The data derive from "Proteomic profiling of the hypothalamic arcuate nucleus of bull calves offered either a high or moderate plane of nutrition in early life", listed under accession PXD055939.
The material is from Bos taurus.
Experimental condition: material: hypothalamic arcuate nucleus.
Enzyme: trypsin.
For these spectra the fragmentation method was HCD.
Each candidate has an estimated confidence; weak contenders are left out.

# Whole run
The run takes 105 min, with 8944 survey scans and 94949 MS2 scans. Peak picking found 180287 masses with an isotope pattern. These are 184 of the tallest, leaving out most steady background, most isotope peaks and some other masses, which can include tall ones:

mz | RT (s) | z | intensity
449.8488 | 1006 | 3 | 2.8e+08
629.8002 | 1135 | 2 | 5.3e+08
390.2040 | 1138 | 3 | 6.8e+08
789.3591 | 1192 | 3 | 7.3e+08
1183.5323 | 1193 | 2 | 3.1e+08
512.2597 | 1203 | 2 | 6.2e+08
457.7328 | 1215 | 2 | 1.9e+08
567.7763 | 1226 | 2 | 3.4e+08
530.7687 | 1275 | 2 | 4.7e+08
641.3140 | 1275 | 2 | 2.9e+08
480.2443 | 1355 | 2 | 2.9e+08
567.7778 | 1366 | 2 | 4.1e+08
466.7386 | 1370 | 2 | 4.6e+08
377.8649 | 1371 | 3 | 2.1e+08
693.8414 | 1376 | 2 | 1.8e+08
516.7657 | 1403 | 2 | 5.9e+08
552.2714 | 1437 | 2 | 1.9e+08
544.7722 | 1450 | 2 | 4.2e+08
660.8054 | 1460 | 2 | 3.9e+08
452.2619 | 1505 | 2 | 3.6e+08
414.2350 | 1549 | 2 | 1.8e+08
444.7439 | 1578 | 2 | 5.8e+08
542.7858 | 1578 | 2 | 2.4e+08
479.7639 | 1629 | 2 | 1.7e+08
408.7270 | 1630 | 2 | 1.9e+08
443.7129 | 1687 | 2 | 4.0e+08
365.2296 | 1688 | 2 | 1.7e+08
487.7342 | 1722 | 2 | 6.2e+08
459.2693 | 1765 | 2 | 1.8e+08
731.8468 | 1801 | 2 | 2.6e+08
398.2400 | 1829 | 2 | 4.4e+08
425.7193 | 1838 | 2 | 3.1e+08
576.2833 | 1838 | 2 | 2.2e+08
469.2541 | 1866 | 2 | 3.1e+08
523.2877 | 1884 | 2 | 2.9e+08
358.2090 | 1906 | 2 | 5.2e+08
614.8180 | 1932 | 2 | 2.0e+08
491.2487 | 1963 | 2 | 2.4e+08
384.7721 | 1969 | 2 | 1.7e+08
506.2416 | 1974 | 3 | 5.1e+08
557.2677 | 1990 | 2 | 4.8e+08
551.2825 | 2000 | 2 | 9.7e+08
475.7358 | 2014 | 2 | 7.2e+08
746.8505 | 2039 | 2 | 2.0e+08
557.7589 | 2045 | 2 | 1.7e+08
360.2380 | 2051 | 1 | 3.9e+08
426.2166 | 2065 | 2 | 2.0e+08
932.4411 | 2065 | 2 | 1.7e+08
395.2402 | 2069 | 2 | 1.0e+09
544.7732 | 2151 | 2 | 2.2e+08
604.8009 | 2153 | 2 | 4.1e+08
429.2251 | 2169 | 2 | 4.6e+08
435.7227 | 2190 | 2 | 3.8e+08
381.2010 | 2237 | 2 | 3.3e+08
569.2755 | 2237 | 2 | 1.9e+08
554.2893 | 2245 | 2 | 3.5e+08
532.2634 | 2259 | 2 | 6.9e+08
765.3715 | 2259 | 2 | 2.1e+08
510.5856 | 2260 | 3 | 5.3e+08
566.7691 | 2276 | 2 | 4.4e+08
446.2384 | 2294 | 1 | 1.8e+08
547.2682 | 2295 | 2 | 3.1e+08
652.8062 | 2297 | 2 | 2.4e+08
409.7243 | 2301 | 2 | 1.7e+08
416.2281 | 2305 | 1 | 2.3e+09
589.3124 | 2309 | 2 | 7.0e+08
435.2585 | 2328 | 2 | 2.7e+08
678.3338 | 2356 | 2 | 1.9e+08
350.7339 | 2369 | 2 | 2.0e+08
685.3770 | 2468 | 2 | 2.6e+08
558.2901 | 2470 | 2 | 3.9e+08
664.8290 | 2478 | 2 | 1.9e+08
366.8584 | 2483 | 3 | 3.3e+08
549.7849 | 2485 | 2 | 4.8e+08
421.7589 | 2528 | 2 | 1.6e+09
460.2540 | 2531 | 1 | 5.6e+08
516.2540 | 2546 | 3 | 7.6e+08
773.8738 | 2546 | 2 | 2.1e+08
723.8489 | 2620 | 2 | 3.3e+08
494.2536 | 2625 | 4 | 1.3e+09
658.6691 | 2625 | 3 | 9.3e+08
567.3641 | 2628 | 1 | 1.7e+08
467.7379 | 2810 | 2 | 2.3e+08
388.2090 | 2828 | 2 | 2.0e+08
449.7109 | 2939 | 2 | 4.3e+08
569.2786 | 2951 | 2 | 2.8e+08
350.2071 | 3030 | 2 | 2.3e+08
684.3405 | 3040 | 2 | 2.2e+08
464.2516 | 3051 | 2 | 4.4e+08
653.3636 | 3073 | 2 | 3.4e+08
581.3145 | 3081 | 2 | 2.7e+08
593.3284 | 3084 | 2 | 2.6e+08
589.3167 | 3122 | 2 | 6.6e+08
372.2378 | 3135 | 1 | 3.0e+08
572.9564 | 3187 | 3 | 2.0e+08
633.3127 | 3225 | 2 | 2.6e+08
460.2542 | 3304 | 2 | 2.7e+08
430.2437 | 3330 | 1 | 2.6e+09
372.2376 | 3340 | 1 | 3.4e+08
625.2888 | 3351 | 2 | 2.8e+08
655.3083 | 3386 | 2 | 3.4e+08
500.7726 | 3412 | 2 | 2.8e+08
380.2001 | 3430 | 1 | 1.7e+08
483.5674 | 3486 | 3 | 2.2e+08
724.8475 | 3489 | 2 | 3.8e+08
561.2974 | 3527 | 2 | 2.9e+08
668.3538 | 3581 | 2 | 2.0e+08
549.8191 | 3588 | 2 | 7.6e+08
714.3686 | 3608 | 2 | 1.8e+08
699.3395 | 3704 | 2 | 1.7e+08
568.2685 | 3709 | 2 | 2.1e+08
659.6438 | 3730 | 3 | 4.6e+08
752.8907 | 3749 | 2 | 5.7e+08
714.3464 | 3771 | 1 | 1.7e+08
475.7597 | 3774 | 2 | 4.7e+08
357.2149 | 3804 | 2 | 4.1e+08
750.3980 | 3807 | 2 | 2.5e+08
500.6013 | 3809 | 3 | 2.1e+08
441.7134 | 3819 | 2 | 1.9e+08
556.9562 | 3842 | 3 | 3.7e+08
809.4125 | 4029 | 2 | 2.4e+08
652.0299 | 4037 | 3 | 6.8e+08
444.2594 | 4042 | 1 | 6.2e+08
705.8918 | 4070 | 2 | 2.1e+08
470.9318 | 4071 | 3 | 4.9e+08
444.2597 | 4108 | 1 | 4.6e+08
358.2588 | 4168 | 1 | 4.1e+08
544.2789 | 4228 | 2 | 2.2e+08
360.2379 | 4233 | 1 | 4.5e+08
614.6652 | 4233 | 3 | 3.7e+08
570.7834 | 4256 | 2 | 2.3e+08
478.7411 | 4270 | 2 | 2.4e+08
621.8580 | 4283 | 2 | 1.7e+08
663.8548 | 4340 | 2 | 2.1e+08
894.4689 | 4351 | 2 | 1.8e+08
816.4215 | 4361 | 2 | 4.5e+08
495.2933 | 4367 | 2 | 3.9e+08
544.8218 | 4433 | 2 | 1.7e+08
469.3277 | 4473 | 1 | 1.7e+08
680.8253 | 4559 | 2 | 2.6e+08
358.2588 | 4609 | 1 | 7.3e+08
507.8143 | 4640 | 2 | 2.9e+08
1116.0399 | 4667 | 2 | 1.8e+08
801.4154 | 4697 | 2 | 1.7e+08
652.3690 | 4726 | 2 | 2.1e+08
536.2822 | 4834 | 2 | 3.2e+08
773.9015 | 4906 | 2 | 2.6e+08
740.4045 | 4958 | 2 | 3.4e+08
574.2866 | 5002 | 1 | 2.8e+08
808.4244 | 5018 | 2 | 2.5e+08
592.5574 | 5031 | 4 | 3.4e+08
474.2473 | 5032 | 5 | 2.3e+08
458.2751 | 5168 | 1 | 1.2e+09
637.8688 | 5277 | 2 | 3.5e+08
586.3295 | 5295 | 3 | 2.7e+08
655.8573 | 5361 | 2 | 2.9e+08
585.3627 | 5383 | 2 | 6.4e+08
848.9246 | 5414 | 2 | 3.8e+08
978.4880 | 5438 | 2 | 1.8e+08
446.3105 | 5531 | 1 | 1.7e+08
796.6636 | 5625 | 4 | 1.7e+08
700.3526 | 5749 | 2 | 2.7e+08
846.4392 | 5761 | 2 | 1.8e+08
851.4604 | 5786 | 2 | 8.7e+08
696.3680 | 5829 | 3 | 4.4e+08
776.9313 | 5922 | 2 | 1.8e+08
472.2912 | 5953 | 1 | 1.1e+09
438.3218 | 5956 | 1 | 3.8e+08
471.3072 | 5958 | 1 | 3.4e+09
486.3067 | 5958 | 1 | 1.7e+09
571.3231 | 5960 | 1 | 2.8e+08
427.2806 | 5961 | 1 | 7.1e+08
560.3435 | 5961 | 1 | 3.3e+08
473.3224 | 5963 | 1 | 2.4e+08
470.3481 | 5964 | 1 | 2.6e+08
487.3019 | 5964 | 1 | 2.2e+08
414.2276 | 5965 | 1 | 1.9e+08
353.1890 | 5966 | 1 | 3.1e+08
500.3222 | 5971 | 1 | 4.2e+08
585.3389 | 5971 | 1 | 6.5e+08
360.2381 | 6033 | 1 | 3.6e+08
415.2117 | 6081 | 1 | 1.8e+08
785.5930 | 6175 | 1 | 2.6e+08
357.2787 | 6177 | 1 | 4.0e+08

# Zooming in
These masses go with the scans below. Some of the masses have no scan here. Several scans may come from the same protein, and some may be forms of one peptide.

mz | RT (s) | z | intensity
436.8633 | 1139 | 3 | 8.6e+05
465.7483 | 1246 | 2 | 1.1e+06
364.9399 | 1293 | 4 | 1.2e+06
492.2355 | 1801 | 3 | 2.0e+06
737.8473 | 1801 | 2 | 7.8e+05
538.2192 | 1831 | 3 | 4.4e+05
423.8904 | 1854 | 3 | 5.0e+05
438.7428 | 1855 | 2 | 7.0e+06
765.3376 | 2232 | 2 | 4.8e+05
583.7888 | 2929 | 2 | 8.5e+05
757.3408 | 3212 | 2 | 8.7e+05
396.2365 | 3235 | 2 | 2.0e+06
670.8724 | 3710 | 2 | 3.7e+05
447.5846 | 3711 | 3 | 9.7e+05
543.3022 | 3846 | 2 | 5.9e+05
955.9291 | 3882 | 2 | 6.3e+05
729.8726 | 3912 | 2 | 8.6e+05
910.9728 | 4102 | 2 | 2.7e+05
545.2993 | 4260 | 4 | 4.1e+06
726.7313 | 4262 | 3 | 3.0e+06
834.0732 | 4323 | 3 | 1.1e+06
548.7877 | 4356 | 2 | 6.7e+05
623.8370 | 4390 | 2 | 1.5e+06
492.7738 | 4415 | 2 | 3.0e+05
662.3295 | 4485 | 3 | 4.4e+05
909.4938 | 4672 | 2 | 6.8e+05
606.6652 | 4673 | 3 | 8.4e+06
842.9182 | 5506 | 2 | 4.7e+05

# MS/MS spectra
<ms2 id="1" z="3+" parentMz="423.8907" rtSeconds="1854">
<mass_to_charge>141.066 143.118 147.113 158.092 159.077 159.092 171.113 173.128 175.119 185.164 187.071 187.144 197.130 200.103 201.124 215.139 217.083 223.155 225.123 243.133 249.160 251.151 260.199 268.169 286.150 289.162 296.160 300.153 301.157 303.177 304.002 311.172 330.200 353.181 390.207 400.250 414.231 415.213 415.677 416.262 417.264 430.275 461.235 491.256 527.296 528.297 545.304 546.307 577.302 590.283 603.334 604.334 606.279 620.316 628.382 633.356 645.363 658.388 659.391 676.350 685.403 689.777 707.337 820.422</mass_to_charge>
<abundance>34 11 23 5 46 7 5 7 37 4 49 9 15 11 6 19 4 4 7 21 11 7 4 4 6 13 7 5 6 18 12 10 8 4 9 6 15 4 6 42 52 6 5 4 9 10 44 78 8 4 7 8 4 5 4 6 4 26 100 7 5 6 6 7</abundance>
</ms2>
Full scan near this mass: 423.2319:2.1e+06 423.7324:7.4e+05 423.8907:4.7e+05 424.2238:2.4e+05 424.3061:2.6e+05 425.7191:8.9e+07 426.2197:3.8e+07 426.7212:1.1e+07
Fragment ions:
ion	m/z
y(1)	175.119
y(3)	289.162
y(4)	390.207
y(5)	491.256
y(6)	606.279
y(7)	707.337
y(8)	820.422
b(3)	200.103
y(1)-NH3	158.092
Best candidate: AGALHITDTTGGR
Chance of being right: 0.90
Source protein: DIRAS family GTPase 3 (DIRAS3, Q3ZBQ6)

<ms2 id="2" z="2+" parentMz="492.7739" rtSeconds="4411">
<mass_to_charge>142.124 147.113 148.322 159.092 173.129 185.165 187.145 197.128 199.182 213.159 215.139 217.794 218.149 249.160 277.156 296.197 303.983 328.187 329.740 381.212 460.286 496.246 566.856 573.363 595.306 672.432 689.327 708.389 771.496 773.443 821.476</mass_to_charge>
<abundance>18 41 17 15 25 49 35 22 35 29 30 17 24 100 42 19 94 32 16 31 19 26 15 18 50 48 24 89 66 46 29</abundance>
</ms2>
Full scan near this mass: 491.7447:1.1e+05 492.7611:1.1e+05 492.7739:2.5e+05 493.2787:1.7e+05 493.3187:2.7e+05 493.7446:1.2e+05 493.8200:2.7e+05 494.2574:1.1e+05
Fragment ions:
ion	m/z
y(1)	147.113
y(3)	381.212
y(4)	496.246
y(5)	595.306
y(6)	708.389
y(7)	821.476
b(2)	277.156
a(2)	249.160
int IVD	328.187
Best candidate: YLIVDFSK
Chance of being right: 0.99
Source protein: Ubiquitin-like modifier-activating enzyme 6 (UBA6, F1ME38)

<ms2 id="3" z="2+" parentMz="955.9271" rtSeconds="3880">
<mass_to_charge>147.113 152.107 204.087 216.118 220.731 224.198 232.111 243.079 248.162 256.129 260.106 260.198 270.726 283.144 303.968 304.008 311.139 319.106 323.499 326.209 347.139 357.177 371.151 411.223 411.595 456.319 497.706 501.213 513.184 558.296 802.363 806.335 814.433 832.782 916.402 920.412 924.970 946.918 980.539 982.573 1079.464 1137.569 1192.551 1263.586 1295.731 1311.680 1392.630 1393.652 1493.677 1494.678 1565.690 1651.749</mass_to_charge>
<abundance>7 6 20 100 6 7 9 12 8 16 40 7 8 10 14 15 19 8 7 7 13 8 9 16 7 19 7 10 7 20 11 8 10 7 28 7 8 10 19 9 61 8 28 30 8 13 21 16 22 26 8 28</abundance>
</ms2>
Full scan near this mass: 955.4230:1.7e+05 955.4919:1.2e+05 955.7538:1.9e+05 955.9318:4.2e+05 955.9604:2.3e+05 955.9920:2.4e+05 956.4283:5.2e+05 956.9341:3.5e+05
Fragment ions:
ion	m/z
y(1)	147.113
y(2)	248.162
y(3)	411.223
y(4)	558.296
y(6)	802.363
y(7)	916.402
y(8)	1079.464
y(9)	1192.551
y(10)	1263.586
y(11)	1392.630
y(12)	1493.677
y(14)	1651.749
b(2)	260.106
b(3)	347.139
b(5)-H2O	501.213
a(2)	232.111
precursor-H2O²⁺	946.918
int FY-CO	283.144
int FY	311.139
int C(cam)SA	319.106
y(12) isotope	1494.678
Best candidate: VC(cam)SATEAIYNDEFYTK
Chance of being right: 0.99
Source protein: Ubiquitin-like modifier-activating enzyme 6 (UBA6, F1ME38)

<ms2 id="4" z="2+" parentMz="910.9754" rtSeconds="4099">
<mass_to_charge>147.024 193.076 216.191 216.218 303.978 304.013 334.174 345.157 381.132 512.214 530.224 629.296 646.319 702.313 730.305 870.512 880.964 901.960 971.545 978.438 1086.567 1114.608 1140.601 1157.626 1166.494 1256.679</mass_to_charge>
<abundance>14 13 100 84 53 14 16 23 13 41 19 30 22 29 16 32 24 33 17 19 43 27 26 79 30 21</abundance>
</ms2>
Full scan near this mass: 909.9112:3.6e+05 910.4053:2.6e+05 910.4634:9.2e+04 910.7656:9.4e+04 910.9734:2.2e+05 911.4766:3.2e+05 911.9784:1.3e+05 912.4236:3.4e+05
Fragment ions:
ion	m/z
y(7)	870.512
y(8)	971.545
y(9)	1086.567
y(10)	1157.626
y(11)	1256.679
y(10)-NH3	1140.601
b(3)-H2O	345.157
b(6)-H2O	646.319
precursor-H2O²⁺	901.960
Best candidate: QSFTTVADTPEN(deam)LRLK
Chance of being right: 0.40
Alternatives: QSFTTVADTPENLR(cit)LK 0.20; something unlisted 0.40
Source protein: Nebulette (NEBL, A0ABI0P4X0), if the peptide is right

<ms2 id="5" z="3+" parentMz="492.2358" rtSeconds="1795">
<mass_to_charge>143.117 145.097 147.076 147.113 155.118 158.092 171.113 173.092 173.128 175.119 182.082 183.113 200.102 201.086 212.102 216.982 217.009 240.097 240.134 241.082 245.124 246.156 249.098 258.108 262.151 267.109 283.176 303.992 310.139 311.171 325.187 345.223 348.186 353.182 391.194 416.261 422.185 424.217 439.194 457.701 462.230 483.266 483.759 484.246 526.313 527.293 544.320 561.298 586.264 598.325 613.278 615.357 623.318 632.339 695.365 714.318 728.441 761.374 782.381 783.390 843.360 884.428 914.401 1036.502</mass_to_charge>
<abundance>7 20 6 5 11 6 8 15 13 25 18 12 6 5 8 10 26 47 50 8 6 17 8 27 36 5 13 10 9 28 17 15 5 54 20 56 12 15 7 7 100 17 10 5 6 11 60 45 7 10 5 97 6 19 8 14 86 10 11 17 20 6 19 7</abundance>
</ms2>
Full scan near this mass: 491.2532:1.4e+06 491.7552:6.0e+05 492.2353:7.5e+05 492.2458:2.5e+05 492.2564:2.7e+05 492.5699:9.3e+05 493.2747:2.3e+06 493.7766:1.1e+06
Fragment ions:
ion	m/z
y(1)	175.119
y(2)	262.151
y(3)	391.194
y(4)	462.230
y(5)	561.298
y(6)	632.339
y(7)	761.374
y(9)	1036.502
b(2)	173.092
b(4)	439.194
b(5)	586.264
b(6)	714.318
b(7)	843.360
b(7)²⁺	422.185
b(8)	914.401
b(8)²⁺	457.701
y(1)-NH3	158.092
y(2)-NH3	245.124
a(2)	145.097
Best candidate: TAEHFQEAVAESR
Chance of being right: 0.99
Source protein: 45 kDa calcium-binding protein (SDF4, Q3ZBZ1)

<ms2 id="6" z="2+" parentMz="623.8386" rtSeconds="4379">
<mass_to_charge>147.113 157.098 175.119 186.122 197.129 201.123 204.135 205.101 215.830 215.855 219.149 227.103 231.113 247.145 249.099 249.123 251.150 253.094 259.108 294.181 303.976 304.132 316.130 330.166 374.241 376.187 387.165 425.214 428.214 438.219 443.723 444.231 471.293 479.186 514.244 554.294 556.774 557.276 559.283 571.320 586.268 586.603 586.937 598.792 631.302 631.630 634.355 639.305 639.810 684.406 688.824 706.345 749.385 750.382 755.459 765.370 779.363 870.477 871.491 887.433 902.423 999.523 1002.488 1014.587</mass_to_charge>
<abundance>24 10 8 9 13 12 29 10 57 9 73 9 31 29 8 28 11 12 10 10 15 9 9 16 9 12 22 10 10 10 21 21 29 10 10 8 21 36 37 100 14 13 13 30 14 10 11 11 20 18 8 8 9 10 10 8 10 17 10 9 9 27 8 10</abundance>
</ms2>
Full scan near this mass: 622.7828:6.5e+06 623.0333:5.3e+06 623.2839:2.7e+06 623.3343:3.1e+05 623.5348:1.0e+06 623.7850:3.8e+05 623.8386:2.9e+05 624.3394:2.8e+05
Fragment ions: none made
Best candidate: unknown

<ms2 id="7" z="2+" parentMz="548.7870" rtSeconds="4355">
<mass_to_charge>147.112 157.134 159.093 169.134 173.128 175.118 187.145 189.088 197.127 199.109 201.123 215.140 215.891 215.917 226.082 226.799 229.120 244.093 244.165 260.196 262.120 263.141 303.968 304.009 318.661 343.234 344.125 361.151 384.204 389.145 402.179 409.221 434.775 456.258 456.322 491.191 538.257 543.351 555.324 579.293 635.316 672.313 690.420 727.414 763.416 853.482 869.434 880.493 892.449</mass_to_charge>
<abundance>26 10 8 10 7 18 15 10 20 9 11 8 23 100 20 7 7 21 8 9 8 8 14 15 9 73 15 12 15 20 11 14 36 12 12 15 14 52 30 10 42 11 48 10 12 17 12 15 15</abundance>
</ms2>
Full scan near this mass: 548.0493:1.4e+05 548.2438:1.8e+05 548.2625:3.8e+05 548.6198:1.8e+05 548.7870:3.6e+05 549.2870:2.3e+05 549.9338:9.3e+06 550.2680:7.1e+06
Fragment ions:
ion	m/z
y(1)	147.112
y(3)	343.234
y(4)	456.322
y(5)	543.351
y(6)	690.420
y(7)	853.482
b(2)	244.093
b(2)-H2O	226.082
b(3)-H2O	389.145
Best candidate: ENYFSLPVK
Chance of being right: 0.99
Source protein: Autophagy related 2B (ATG2B, A0AAA9SST7)
Likely interfering peptide: RVVAEPVELAQEFR (3+, m/z 548.30): y(1) 175.118, b(5) 555.324, y(4) 579.293, y(6) 763.416, b(8) 880.493, y(7) 892.449

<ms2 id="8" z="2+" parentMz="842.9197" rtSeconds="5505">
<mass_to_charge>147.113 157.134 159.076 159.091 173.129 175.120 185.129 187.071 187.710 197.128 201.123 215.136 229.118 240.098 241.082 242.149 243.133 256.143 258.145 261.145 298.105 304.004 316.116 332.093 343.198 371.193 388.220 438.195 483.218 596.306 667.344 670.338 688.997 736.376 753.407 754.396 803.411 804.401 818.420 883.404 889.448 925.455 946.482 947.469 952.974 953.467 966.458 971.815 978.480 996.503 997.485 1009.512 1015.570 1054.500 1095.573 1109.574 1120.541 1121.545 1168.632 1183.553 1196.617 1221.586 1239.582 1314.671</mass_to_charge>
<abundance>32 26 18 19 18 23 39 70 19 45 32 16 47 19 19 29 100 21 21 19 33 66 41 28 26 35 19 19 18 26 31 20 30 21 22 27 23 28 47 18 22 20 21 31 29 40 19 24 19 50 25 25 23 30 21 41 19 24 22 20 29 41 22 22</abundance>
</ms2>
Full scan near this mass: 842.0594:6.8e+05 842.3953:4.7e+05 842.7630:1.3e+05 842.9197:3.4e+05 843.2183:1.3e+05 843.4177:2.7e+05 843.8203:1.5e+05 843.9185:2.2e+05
Fragment ions:
ion	m/z
y(2)	261.145
b(2)	185.129
b(3)	242.149
b(4)	371.193
b(7)	596.306
b(8)	667.344
b(10)	883.404
b(11)	996.503
b(12)	1109.574
y(2)-H2O	243.133
b(9)-H2O	736.376
b(11)-H2O	978.480
a(2)	157.134
a(4)	343.198
int EGE-H2O	298.105
int EGE	316.116
Best candidate: ALGEPGAASELLEGEEI
Chance of being right: 0.99
Source protein: Dickkopf-related protein 3 (DKK3, F6PSM0)

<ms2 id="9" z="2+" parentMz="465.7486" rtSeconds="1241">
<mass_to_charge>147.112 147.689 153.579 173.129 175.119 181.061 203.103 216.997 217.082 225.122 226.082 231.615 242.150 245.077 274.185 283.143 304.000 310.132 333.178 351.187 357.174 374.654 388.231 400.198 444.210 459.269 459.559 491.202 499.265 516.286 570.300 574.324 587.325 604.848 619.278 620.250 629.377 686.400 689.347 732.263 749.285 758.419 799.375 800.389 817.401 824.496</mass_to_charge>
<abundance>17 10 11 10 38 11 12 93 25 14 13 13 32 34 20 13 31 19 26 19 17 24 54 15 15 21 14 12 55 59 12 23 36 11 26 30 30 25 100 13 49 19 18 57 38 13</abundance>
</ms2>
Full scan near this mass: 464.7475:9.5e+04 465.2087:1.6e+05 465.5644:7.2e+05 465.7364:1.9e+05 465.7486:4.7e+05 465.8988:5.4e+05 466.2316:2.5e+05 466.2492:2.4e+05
Fragment ions:
ion	m/z
y(1)	147.112
y(3)	333.178
y(5)	574.324
y(6)	689.347
y(7)	817.401
b(2)	242.150
b(3)	357.174
y(4)-NH3	444.210
y(7)-NH3	800.389
y(7)-H2O²⁺	400.198
b(2)-NH3	225.122
Best candidate: LQDIQGEK
Chance of being right: 0.98
Source protein: Diaphanous related formin 1 (DIAPH1, A0ABI0NVG4)
Likely interfering peptide: QNQHEELQNVR (3+, m/z 465.56): y(1) 175.119, y(2) 274.185, y(3) 388.231, y(4) 516.286, y(5) 629.377, y(6) 758.419

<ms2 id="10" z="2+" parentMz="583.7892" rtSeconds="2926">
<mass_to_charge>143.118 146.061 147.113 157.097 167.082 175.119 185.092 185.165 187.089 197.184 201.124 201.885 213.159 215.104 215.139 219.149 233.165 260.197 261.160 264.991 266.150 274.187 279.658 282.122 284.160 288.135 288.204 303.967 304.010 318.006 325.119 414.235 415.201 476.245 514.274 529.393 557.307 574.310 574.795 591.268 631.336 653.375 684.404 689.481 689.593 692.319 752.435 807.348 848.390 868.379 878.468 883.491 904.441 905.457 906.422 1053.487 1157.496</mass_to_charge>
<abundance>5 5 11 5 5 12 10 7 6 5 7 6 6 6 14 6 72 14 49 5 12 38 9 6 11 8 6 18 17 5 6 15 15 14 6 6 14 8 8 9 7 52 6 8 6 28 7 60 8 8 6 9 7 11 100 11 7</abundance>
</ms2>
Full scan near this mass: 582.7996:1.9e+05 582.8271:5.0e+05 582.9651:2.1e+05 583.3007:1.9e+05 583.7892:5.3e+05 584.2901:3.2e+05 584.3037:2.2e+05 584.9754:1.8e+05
Fragment ions:
ion	m/z
y(1)	175.119
y(2)	274.187
y(4)	476.245
y(5)	591.268
y(6)	692.319
y(7)	807.348
y(8)	906.422
y(9)	1053.487
b(2)	261.160
a(2)	233.165
int VD	215.104
Best candidate: LFVDTDSDVR
Chance of being right: 0.99
Source protein: Uridine-cytidine kinase 1 (UCK1, Q0P5A4)

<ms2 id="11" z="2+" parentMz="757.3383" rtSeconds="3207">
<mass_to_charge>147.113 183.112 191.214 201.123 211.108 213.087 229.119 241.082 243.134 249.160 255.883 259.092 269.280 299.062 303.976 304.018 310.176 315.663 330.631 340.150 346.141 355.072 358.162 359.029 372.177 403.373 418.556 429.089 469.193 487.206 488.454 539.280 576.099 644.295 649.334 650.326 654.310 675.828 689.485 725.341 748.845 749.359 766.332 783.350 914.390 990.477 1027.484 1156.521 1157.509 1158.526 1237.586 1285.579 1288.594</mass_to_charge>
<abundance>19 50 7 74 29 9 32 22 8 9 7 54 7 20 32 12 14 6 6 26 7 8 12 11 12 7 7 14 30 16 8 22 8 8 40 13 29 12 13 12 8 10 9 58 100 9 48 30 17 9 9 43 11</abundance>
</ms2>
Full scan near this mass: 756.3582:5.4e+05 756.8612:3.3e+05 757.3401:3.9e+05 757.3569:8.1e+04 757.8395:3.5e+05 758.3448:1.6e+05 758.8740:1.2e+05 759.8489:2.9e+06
Fragment ions:
ion	m/z
y(1)	147.113
y(2)	310.176
y(4)	539.280
y(5)	654.310
y(6)	783.350
y(7)	914.390
y(8)	1027.484
y(9)	1156.521
y(10)	1285.579
b(2)	229.119
b(3)	358.162
b(4)	487.206
y(6)-NH3	766.332
b(2)-H2O	211.108
b(3)-H2O	340.150
b(4)-H2O	469.193
a(2)	201.123
int EE-H2O	241.082
int EL	243.134
int EE	259.092
int EEL	372.177
Best candidate: EVEELMEDTQYK
Chance of being right: 0.99
Source protein: Dickkopf-related protein 3 (DKK3, F6PSM0)

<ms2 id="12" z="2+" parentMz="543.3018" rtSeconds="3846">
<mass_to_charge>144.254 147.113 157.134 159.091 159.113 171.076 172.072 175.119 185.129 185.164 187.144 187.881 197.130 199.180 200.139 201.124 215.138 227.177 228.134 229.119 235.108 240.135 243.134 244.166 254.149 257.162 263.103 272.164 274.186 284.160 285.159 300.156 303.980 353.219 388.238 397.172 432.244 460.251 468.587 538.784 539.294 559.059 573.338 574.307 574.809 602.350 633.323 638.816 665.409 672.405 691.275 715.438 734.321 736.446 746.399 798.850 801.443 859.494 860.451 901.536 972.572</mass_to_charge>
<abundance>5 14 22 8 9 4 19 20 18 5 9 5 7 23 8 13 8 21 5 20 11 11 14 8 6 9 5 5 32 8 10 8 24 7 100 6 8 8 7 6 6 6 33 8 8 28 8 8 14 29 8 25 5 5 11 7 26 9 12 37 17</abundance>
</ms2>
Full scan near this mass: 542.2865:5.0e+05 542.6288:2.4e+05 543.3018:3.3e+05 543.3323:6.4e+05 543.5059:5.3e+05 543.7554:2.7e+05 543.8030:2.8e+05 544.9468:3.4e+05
Fragment ions:
ion	m/z
y(1)	175.119
y(2)	274.186
y(4)	460.251
y(5)	573.338
y(6)	672.405
y(7)	801.443
b(2)	172.072
b(3)	285.159
b(4)-NH3	397.172
a(3)	257.162
int LAD	300.156
Best candidate: GNLEVLADVR
Chance of being right: 0.99
Source protein: Glutamine-dependent NAD(+) synthetase (NADSYN1, Q3ZBF0)
Likely interfering peptide: IASVLGISTPK (2+, m/z 543.33): y(1) 147.113, b(2) 185.129, y(2) 244.166, y(4) 432.244, y(6) 602.350, y(7) 715.438, y(9) 901.536, y(10) 972.572

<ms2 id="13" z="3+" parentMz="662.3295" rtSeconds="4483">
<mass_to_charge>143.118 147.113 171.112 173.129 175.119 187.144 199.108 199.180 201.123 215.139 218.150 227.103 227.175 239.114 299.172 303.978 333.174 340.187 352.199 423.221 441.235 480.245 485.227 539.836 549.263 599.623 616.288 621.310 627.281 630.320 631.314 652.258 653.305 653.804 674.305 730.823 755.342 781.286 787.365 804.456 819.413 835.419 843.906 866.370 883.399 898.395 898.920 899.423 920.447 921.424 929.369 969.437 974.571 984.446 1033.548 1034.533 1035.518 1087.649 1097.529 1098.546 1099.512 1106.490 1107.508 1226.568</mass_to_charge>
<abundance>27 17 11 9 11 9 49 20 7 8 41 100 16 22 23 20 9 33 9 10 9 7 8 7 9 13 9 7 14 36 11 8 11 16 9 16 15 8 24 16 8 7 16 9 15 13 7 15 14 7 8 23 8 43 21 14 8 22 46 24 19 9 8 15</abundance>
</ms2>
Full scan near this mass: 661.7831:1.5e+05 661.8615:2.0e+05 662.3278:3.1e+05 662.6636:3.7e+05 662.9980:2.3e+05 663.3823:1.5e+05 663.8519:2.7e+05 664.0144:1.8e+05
Fragment ions:
ion	m/z
y(1)	175.119
y(7)	898.395
y(8)	969.437
y(8)²⁺	485.227
y(10)²⁺	616.288
y(12)²⁺	730.823
y(13)²⁺	787.365
y(14)²⁺	843.906
b(2)	171.112
b(3)	299.172
y(15)-NH3²⁺	899.423
a(2)	143.118
Best candidate: GIQLLNDYVAHNDIEDR
Chance of being right: 0.99
Source protein: Inter-alpha-trypsin inhibitor heavy chain H5 (ITIH5, A2VE29)

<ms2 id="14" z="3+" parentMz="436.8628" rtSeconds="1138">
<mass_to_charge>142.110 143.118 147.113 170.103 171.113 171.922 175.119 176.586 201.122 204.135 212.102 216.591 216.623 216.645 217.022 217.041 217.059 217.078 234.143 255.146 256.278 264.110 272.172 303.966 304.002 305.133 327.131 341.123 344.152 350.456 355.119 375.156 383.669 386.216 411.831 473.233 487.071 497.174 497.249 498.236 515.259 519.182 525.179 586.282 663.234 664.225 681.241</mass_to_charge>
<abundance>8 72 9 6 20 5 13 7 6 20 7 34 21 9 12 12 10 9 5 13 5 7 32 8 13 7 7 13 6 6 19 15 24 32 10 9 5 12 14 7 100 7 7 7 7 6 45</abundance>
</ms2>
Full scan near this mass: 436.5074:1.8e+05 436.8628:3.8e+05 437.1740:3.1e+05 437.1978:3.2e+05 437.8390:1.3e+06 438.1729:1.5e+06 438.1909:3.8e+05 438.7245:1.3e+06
Fragment ions:
ion	m/z
y(1)	175.119
y(2)	272.172
y(3)	386.216
y(4)	515.259
b(3)	355.119
b(6)	681.241
b(6)²⁺	341.123
y(2)-NH3	255.146
y(4)-H2O	497.249
y(4)-NH3	498.236
b(6)-H2O	663.234
int PN	212.102
int PND	327.131
Best candidate: GC(cam)HPNDIENPR
Chance of being right: 0.99
Source protein: Integrin beta-1 (ITGB1, P53712)

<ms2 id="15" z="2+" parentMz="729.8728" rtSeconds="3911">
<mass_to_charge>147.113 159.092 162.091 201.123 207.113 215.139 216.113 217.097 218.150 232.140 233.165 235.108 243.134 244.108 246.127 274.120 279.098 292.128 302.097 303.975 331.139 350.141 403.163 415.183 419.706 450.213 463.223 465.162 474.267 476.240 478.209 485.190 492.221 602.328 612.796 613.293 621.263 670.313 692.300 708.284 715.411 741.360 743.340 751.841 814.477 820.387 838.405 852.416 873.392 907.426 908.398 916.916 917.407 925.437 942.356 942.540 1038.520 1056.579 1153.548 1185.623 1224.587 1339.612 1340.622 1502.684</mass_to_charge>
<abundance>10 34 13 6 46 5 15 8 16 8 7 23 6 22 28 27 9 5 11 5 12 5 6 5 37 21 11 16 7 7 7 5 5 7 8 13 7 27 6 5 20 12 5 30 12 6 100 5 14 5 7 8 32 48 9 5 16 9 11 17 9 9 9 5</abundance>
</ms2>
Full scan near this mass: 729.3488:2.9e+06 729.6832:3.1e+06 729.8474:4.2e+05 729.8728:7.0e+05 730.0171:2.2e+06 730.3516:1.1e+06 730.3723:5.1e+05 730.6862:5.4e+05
Fragment ions:
ion	m/z
y(2)	232.140
y(4)	474.267
y(5)	602.328
y(6)	715.411
y(7)	814.477
y(8)	942.540
y(9)	1056.579
y(10)	1185.623
b(2)	274.120
b(3)	403.163
a(2)	246.127
Best candidate: C(cam)IENQVLQLEGR
Chance of being right: 0.99
Source protein: Glutamine-dependent NAD(+) synthetase (NADSYN1, Q3ZBF0)

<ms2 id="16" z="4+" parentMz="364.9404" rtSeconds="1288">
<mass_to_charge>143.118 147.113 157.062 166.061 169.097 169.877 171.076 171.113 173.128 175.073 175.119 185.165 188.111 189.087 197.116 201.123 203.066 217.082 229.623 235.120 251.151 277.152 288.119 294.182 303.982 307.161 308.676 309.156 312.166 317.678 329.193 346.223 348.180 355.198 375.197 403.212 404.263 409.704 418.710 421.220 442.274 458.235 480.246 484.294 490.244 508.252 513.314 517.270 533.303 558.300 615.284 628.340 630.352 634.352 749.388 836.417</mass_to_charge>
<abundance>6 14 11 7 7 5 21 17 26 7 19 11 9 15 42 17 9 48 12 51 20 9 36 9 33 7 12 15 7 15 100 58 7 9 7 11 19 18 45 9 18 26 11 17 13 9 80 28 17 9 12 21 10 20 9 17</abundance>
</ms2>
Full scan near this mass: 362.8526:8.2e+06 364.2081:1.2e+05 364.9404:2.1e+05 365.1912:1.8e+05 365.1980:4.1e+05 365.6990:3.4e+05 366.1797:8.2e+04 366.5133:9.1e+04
Fragment ions:
ion	m/z
y(1)	147.113
y(3)	404.263
y(4)	533.303
y(5)	634.352
y(5)²⁺	317.678
y(6)	749.388
y(6)²⁺	375.197
y(7)	836.417
y(7)²⁺	418.710
b(2)	235.120
b(4)	421.220
b(5)	508.252
y(5)-H2O²⁺	308.676
y(7)-H2O²⁺	409.704
b(4)-H2O	403.212
b(5)-H2O	490.244
Best candidate: PHSVSLSDTETRK
Chance of being right: 0.99
Source protein: Vesicle-associated membrane protein-associated protein A (VAPA, Q0VCY1)

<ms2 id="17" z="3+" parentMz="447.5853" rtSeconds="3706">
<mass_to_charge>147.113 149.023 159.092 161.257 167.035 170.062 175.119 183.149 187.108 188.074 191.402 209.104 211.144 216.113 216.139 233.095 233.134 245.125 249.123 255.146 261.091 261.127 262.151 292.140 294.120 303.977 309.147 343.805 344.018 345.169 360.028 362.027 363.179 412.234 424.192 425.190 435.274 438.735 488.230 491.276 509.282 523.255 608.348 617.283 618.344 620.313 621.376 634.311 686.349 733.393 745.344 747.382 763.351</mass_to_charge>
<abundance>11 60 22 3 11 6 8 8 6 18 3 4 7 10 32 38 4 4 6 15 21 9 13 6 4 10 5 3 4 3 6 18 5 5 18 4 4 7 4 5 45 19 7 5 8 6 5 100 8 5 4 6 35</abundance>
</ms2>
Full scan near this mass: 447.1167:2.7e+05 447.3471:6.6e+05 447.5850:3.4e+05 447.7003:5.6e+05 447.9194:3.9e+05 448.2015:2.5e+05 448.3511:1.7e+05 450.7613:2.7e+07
Fragment ions:
ion	m/z
y(1)	147.113
y(4)	412.234
y(5)	509.282
y(5)²⁺	255.146
y(6)	608.348
b(2)	261.127
b(3)	424.192
b(4)	523.255
b(5)	620.313
b(6)	733.393
a(2)	233.134
int PGH	292.140
int PGHA	363.179
Best candidate: M(ox)LYVPIVPGHAK
Chance of being right: 0.99
Source protein: Ubiquitin-like modifier-activating enzyme 6 (UBA6, F1ME38)

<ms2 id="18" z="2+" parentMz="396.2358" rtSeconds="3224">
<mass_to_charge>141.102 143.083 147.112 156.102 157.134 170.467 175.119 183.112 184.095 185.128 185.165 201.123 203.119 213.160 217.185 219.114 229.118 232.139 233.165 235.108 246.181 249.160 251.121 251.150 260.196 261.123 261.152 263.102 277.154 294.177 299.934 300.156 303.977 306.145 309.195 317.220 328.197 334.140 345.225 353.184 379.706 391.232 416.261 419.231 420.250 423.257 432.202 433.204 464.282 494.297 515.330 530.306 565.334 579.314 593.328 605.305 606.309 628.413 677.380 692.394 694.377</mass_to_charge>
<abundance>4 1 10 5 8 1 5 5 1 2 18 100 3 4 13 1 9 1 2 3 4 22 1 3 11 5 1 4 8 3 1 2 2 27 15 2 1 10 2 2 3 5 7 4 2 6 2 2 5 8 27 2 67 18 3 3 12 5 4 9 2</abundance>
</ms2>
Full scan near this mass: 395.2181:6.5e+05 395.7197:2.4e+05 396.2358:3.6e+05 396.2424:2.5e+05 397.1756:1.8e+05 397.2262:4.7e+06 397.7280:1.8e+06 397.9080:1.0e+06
Fragment ions:
ion	m/z
y(1)	147.112
y(2)	246.181
y(3)	317.220
y(4)	464.282
y(5)	579.314
y(6)	692.394
b(2)	213.160
a(2)	185.165
Best candidate: VIDFAVK
Chance of being right: 0.90
Source protein: Electron transfer flavoprotein subunit beta (ETFB, Q2TBV3)

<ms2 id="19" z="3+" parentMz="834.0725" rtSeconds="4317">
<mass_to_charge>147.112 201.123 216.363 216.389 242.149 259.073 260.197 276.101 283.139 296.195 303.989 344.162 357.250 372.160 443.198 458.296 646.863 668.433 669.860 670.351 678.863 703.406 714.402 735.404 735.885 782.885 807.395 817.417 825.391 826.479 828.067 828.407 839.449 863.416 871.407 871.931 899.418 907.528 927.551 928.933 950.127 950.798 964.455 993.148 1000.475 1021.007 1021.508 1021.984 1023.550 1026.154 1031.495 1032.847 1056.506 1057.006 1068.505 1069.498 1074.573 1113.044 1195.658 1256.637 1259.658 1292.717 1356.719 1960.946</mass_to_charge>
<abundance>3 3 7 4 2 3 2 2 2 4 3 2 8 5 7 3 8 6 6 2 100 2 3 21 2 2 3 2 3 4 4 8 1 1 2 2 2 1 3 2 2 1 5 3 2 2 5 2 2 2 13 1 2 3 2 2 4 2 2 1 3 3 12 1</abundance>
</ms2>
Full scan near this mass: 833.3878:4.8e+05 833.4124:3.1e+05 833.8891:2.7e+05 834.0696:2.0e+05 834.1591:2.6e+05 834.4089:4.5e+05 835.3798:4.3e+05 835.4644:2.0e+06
Fragment ions:
ion	m/z
y(1)	147.112
y(2)	260.197
y(6)	714.402
y(10)	1256.637
y(14)²⁺	871.407
y(15)²⁺	928.933
y(16)²⁺	964.455
y(17)²⁺	1021.007
y(18)²⁺	1056.506
y(19)²⁺	1113.044
b(2)	276.101
b(2)-NH3	259.073
b(3)-NH3	372.160
b(4)-NH3	443.198
precursor-H2O³⁺	828.067
precursor-NH3³⁺	828.407
y(18)²⁺ isotope	1057.006
Best candidate: QM(ox)IAIADENQNHYLEPEEVLK
Chance of being right: 0.99
Source protein: 45 kDa calcium-binding protein (SDF4, Q3ZBZ1)

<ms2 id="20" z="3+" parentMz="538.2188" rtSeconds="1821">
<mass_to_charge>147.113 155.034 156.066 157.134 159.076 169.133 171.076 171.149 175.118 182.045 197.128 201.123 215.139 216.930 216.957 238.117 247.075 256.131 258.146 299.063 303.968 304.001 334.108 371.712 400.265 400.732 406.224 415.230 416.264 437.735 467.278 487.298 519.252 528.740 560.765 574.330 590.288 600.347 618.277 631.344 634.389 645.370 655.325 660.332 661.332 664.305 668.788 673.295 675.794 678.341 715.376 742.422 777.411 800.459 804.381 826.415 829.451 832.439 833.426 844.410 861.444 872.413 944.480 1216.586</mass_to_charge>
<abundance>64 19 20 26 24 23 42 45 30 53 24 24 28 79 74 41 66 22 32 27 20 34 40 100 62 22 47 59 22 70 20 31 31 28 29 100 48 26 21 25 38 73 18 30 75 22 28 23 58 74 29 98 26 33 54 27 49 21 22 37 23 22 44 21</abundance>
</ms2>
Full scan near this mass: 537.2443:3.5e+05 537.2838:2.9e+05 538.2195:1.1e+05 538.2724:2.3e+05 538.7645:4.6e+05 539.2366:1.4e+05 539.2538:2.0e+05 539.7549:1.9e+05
Fragment ions:
ion	m/z
y(1)	147.113
y(3)	400.265
y(5)	600.347
y(6)	715.376
y(7)	844.410
y(9)²⁺	560.765
y(10)²⁺	618.277
y(11)²⁺	675.794
y(7)-H2O	826.415
Best candidate: DM(ox)DDFEEDAEPRK
Chance of being right: 0.90
Source protein: 45 kDa calcium-binding protein (SDF4, Q3ZBZ1)

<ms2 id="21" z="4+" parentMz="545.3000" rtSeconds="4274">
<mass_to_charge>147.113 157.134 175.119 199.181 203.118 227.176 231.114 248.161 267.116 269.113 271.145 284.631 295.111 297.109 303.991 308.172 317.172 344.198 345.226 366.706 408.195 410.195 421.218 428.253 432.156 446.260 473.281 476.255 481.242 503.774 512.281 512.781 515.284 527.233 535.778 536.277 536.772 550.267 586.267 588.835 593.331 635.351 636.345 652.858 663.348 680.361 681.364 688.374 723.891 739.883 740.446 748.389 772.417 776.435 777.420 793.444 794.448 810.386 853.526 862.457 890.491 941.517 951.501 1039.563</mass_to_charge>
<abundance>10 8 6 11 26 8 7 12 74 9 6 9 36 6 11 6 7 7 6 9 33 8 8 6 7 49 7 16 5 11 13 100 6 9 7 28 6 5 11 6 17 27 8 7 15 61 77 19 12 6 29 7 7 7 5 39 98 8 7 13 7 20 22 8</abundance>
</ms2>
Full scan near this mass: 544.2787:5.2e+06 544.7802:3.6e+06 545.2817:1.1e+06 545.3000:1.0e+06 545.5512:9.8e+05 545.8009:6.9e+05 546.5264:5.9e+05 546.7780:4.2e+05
Fragment ions:
ion	m/z
y(1)	175.119
y(3)	345.226
y(4)	473.281
y(7)	740.446
y(8)	853.526
y(12)²⁺	652.858
y(13)²⁺	688.374
y(14)²⁺	723.891
y(15)²⁺	772.417
y(15)³⁺	515.284
b(3)	308.172
b(5)	536.277
b(6)	635.351
b(7)²⁺	366.706
b(15)²⁺	748.389
b(15)-NH3²⁺	739.883
Best candidate: GIHVEVPAAEANHLGPLQVAR
Chance of being right: 0.99
Source protein: Electron transfer flavoprotein subunit beta (ETFB, Q2TBV3)
Likely interfering peptide: M(ox)FLSFPTTK (2+, m/z 544.28): y(1) 147.113, y(2) 248.161, b(2) 295.111, b(3) 408.195, y(4) 446.260, y(5) 593.331, y(6) 680.361, y(7) 793.444

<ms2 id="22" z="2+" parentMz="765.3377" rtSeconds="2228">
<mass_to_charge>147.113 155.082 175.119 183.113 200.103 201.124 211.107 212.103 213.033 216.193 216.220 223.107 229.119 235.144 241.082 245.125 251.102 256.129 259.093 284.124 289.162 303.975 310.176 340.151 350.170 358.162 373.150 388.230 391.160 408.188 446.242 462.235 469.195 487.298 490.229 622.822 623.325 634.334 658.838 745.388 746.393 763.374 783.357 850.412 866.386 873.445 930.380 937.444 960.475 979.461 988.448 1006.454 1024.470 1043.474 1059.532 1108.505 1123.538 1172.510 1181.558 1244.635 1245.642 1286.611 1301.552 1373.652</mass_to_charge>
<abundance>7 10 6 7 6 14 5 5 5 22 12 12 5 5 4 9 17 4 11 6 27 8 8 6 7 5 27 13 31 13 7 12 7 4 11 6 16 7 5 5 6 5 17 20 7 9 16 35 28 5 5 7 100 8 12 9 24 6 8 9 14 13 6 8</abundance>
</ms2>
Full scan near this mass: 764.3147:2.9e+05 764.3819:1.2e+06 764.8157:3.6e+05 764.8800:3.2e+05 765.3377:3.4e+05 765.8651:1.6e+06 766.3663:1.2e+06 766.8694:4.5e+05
Compared with scan 11, this peptide measures about 16.00 Da heavier. The peaks in common include that scan's b(2), b(3), y(1), y(2) and y(6). Moved by the same mass: that scan's y(7) to 930.380, y(8) to 1043.474, y(9) to 1172.510, y(10) to 1301.552.
Fragment ions:
ion	m/z
y(1)	147.113
y(2)	310.176
y(6)	783.357
y(7)	930.380
y(8)	1043.474
y(9)	1172.510
y(10)	1301.552
b(2)	229.119
b(3)	358.162
y(7)-CH4SO	866.386
b(2)-H2O	211.107
b(3)-H2O	340.151
b(4)-H2O	469.195
a(2)	201.124
Best candidate: EVEELM(ox)EDTQYK
Chance of being right: 0.90
Source protein: Dickkopf-related protein 3 (DKK3, F6PSM0)

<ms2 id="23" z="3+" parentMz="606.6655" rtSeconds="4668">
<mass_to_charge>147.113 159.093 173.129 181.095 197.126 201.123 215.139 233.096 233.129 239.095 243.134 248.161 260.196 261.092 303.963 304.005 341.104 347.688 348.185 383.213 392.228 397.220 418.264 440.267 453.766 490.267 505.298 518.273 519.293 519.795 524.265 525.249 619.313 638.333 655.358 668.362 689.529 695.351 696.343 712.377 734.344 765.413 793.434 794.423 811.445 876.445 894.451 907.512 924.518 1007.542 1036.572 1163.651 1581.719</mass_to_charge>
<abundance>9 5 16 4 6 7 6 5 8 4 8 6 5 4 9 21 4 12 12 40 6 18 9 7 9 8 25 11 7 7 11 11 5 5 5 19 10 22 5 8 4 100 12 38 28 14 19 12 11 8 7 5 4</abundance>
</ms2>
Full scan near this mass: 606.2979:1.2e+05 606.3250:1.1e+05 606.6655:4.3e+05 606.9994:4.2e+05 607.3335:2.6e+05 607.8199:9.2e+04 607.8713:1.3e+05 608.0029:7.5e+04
Fragment ions:
ion	m/z
y(1)	147.113
y(2)	248.161
y(4)	418.264
y(5)	505.298
y(6)	668.362
y(7)	765.413
y(7)²⁺	383.213
y(8)	894.451
y(9)	1007.542
y(11)	1163.651
b(5)	655.358
b(6)	712.377
b(7)	811.445
b(8)	924.518
y(4)-NH3²⁺	201.123
y(8)-H2O	876.445
b(4)-H2O	524.265
b(4)-NH3	525.249
b(5)-NH3	638.333
b(6)-NH3	695.351
b(6)-H2O²⁺	347.688
b(6)-NH3²⁺	348.185
b(7)-H2O	793.434
b(7)-NH3	794.423
b(7)-H2O²⁺	397.220
b(8)-NH3	907.512
b(8)-H2O²⁺	453.766
int LT	215.139
int IE	243.134
int PYSGLT	619.313
Best candidate: QLYHLGVIEPYSGLTK
Chance of being right: 0.99
Source protein: ATP-dependent RNA helicase A (DHX9, Q28141)

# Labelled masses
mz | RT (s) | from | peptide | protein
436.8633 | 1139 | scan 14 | GC(cam)HPNDIENPR | ITGB1
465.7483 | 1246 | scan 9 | LQDIQGEK | DIAPH1
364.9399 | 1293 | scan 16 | PHSVSLSDTETRK | VAPA
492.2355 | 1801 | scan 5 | TAEHFQEAVAESR | SDF4
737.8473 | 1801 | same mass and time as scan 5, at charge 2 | TAEHFQEAVAESR | SDF4
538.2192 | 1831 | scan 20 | DM(ox)DDFEEDAEPRK | SDF4
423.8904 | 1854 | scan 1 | AGALHITDTTGGR | DIRAS3
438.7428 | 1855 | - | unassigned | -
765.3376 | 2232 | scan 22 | EVEELM(ox)EDTQYK | DKK3
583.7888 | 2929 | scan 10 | LFVDTDSDVR | UCK1
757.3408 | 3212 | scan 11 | EVEELMEDTQYK | DKK3
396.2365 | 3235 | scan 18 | VIDFAVK | ETFB
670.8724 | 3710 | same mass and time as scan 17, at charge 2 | M(ox)LYVPIVPGHAK | UBA6
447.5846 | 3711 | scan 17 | M(ox)LYVPIVPGHAK | UBA6
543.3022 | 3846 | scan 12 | GNLEVLADVR | NADSYN1
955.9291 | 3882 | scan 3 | VC(cam)SATEAIYNDEFYTK | UBA6
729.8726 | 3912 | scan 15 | C(cam)IENQVLQLEGR | NADSYN1
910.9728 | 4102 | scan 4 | QSFTTVADTPEN(deam)LRLK (only a guess) | NEBL, if the peptide is right
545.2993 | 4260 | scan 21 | GIHVEVPAAEANHLGPLQVAR | ETFB
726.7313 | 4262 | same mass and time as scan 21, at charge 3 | GIHVEVPAAEANHLGPLQVAR | ETFB
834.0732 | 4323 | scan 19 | QM(ox)IAIADENQNHYLEPEEVLK | SDF4
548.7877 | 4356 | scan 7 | ENYFSLPVK | ATG2B
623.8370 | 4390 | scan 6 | unassigned | -
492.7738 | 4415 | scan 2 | YLIVDFSK | UBA6
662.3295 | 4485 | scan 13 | GIQLLNDYVAHNDIEDR | ITIH5
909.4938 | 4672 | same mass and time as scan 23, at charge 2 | QLYHLGVIEPYSGLTK | DHX9
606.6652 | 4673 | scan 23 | QLYHLGVIEPYSGLTK | DHX9
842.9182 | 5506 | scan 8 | ALGEPGAASELLEGEEI | DKK3

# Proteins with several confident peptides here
- Scans 2, 3 and 17: 3 peptides of Ubiquitin-like modifier-activating enzyme 6 (UBA6, F1ME38). These scans cover residues 302-309, 536-551 and 983-994 of its 1048 residues.
- Scans 5, 19 and 20: 3 peptides of 45 kDa calcium-binding protein (SDF4, Q3ZBZ1). These scans cover residues 79-91, 124-136 and 314-334 of its 355 residues.
- Scans 8, 11 and 22: 2 peptides of Dickkopf-related protein 3 (DKK3, F6PSM0). These scans cover residues 162-173 and 442-458 of its 458 residues.
- Scans 12 and 15: 2 peptides of Glutamine-dependent NAD(+) synthetase (NADSYN1, Q3ZBF0). These scans cover residues 383-392 and 686-697 of its 706 residues.
- Scans 18 and 21: 2 peptides of Electron transfer flavoprotein subunit beta (ETFB, Q2TBV3). These scans cover residues 13-19 and 86-106 of its 255 residues.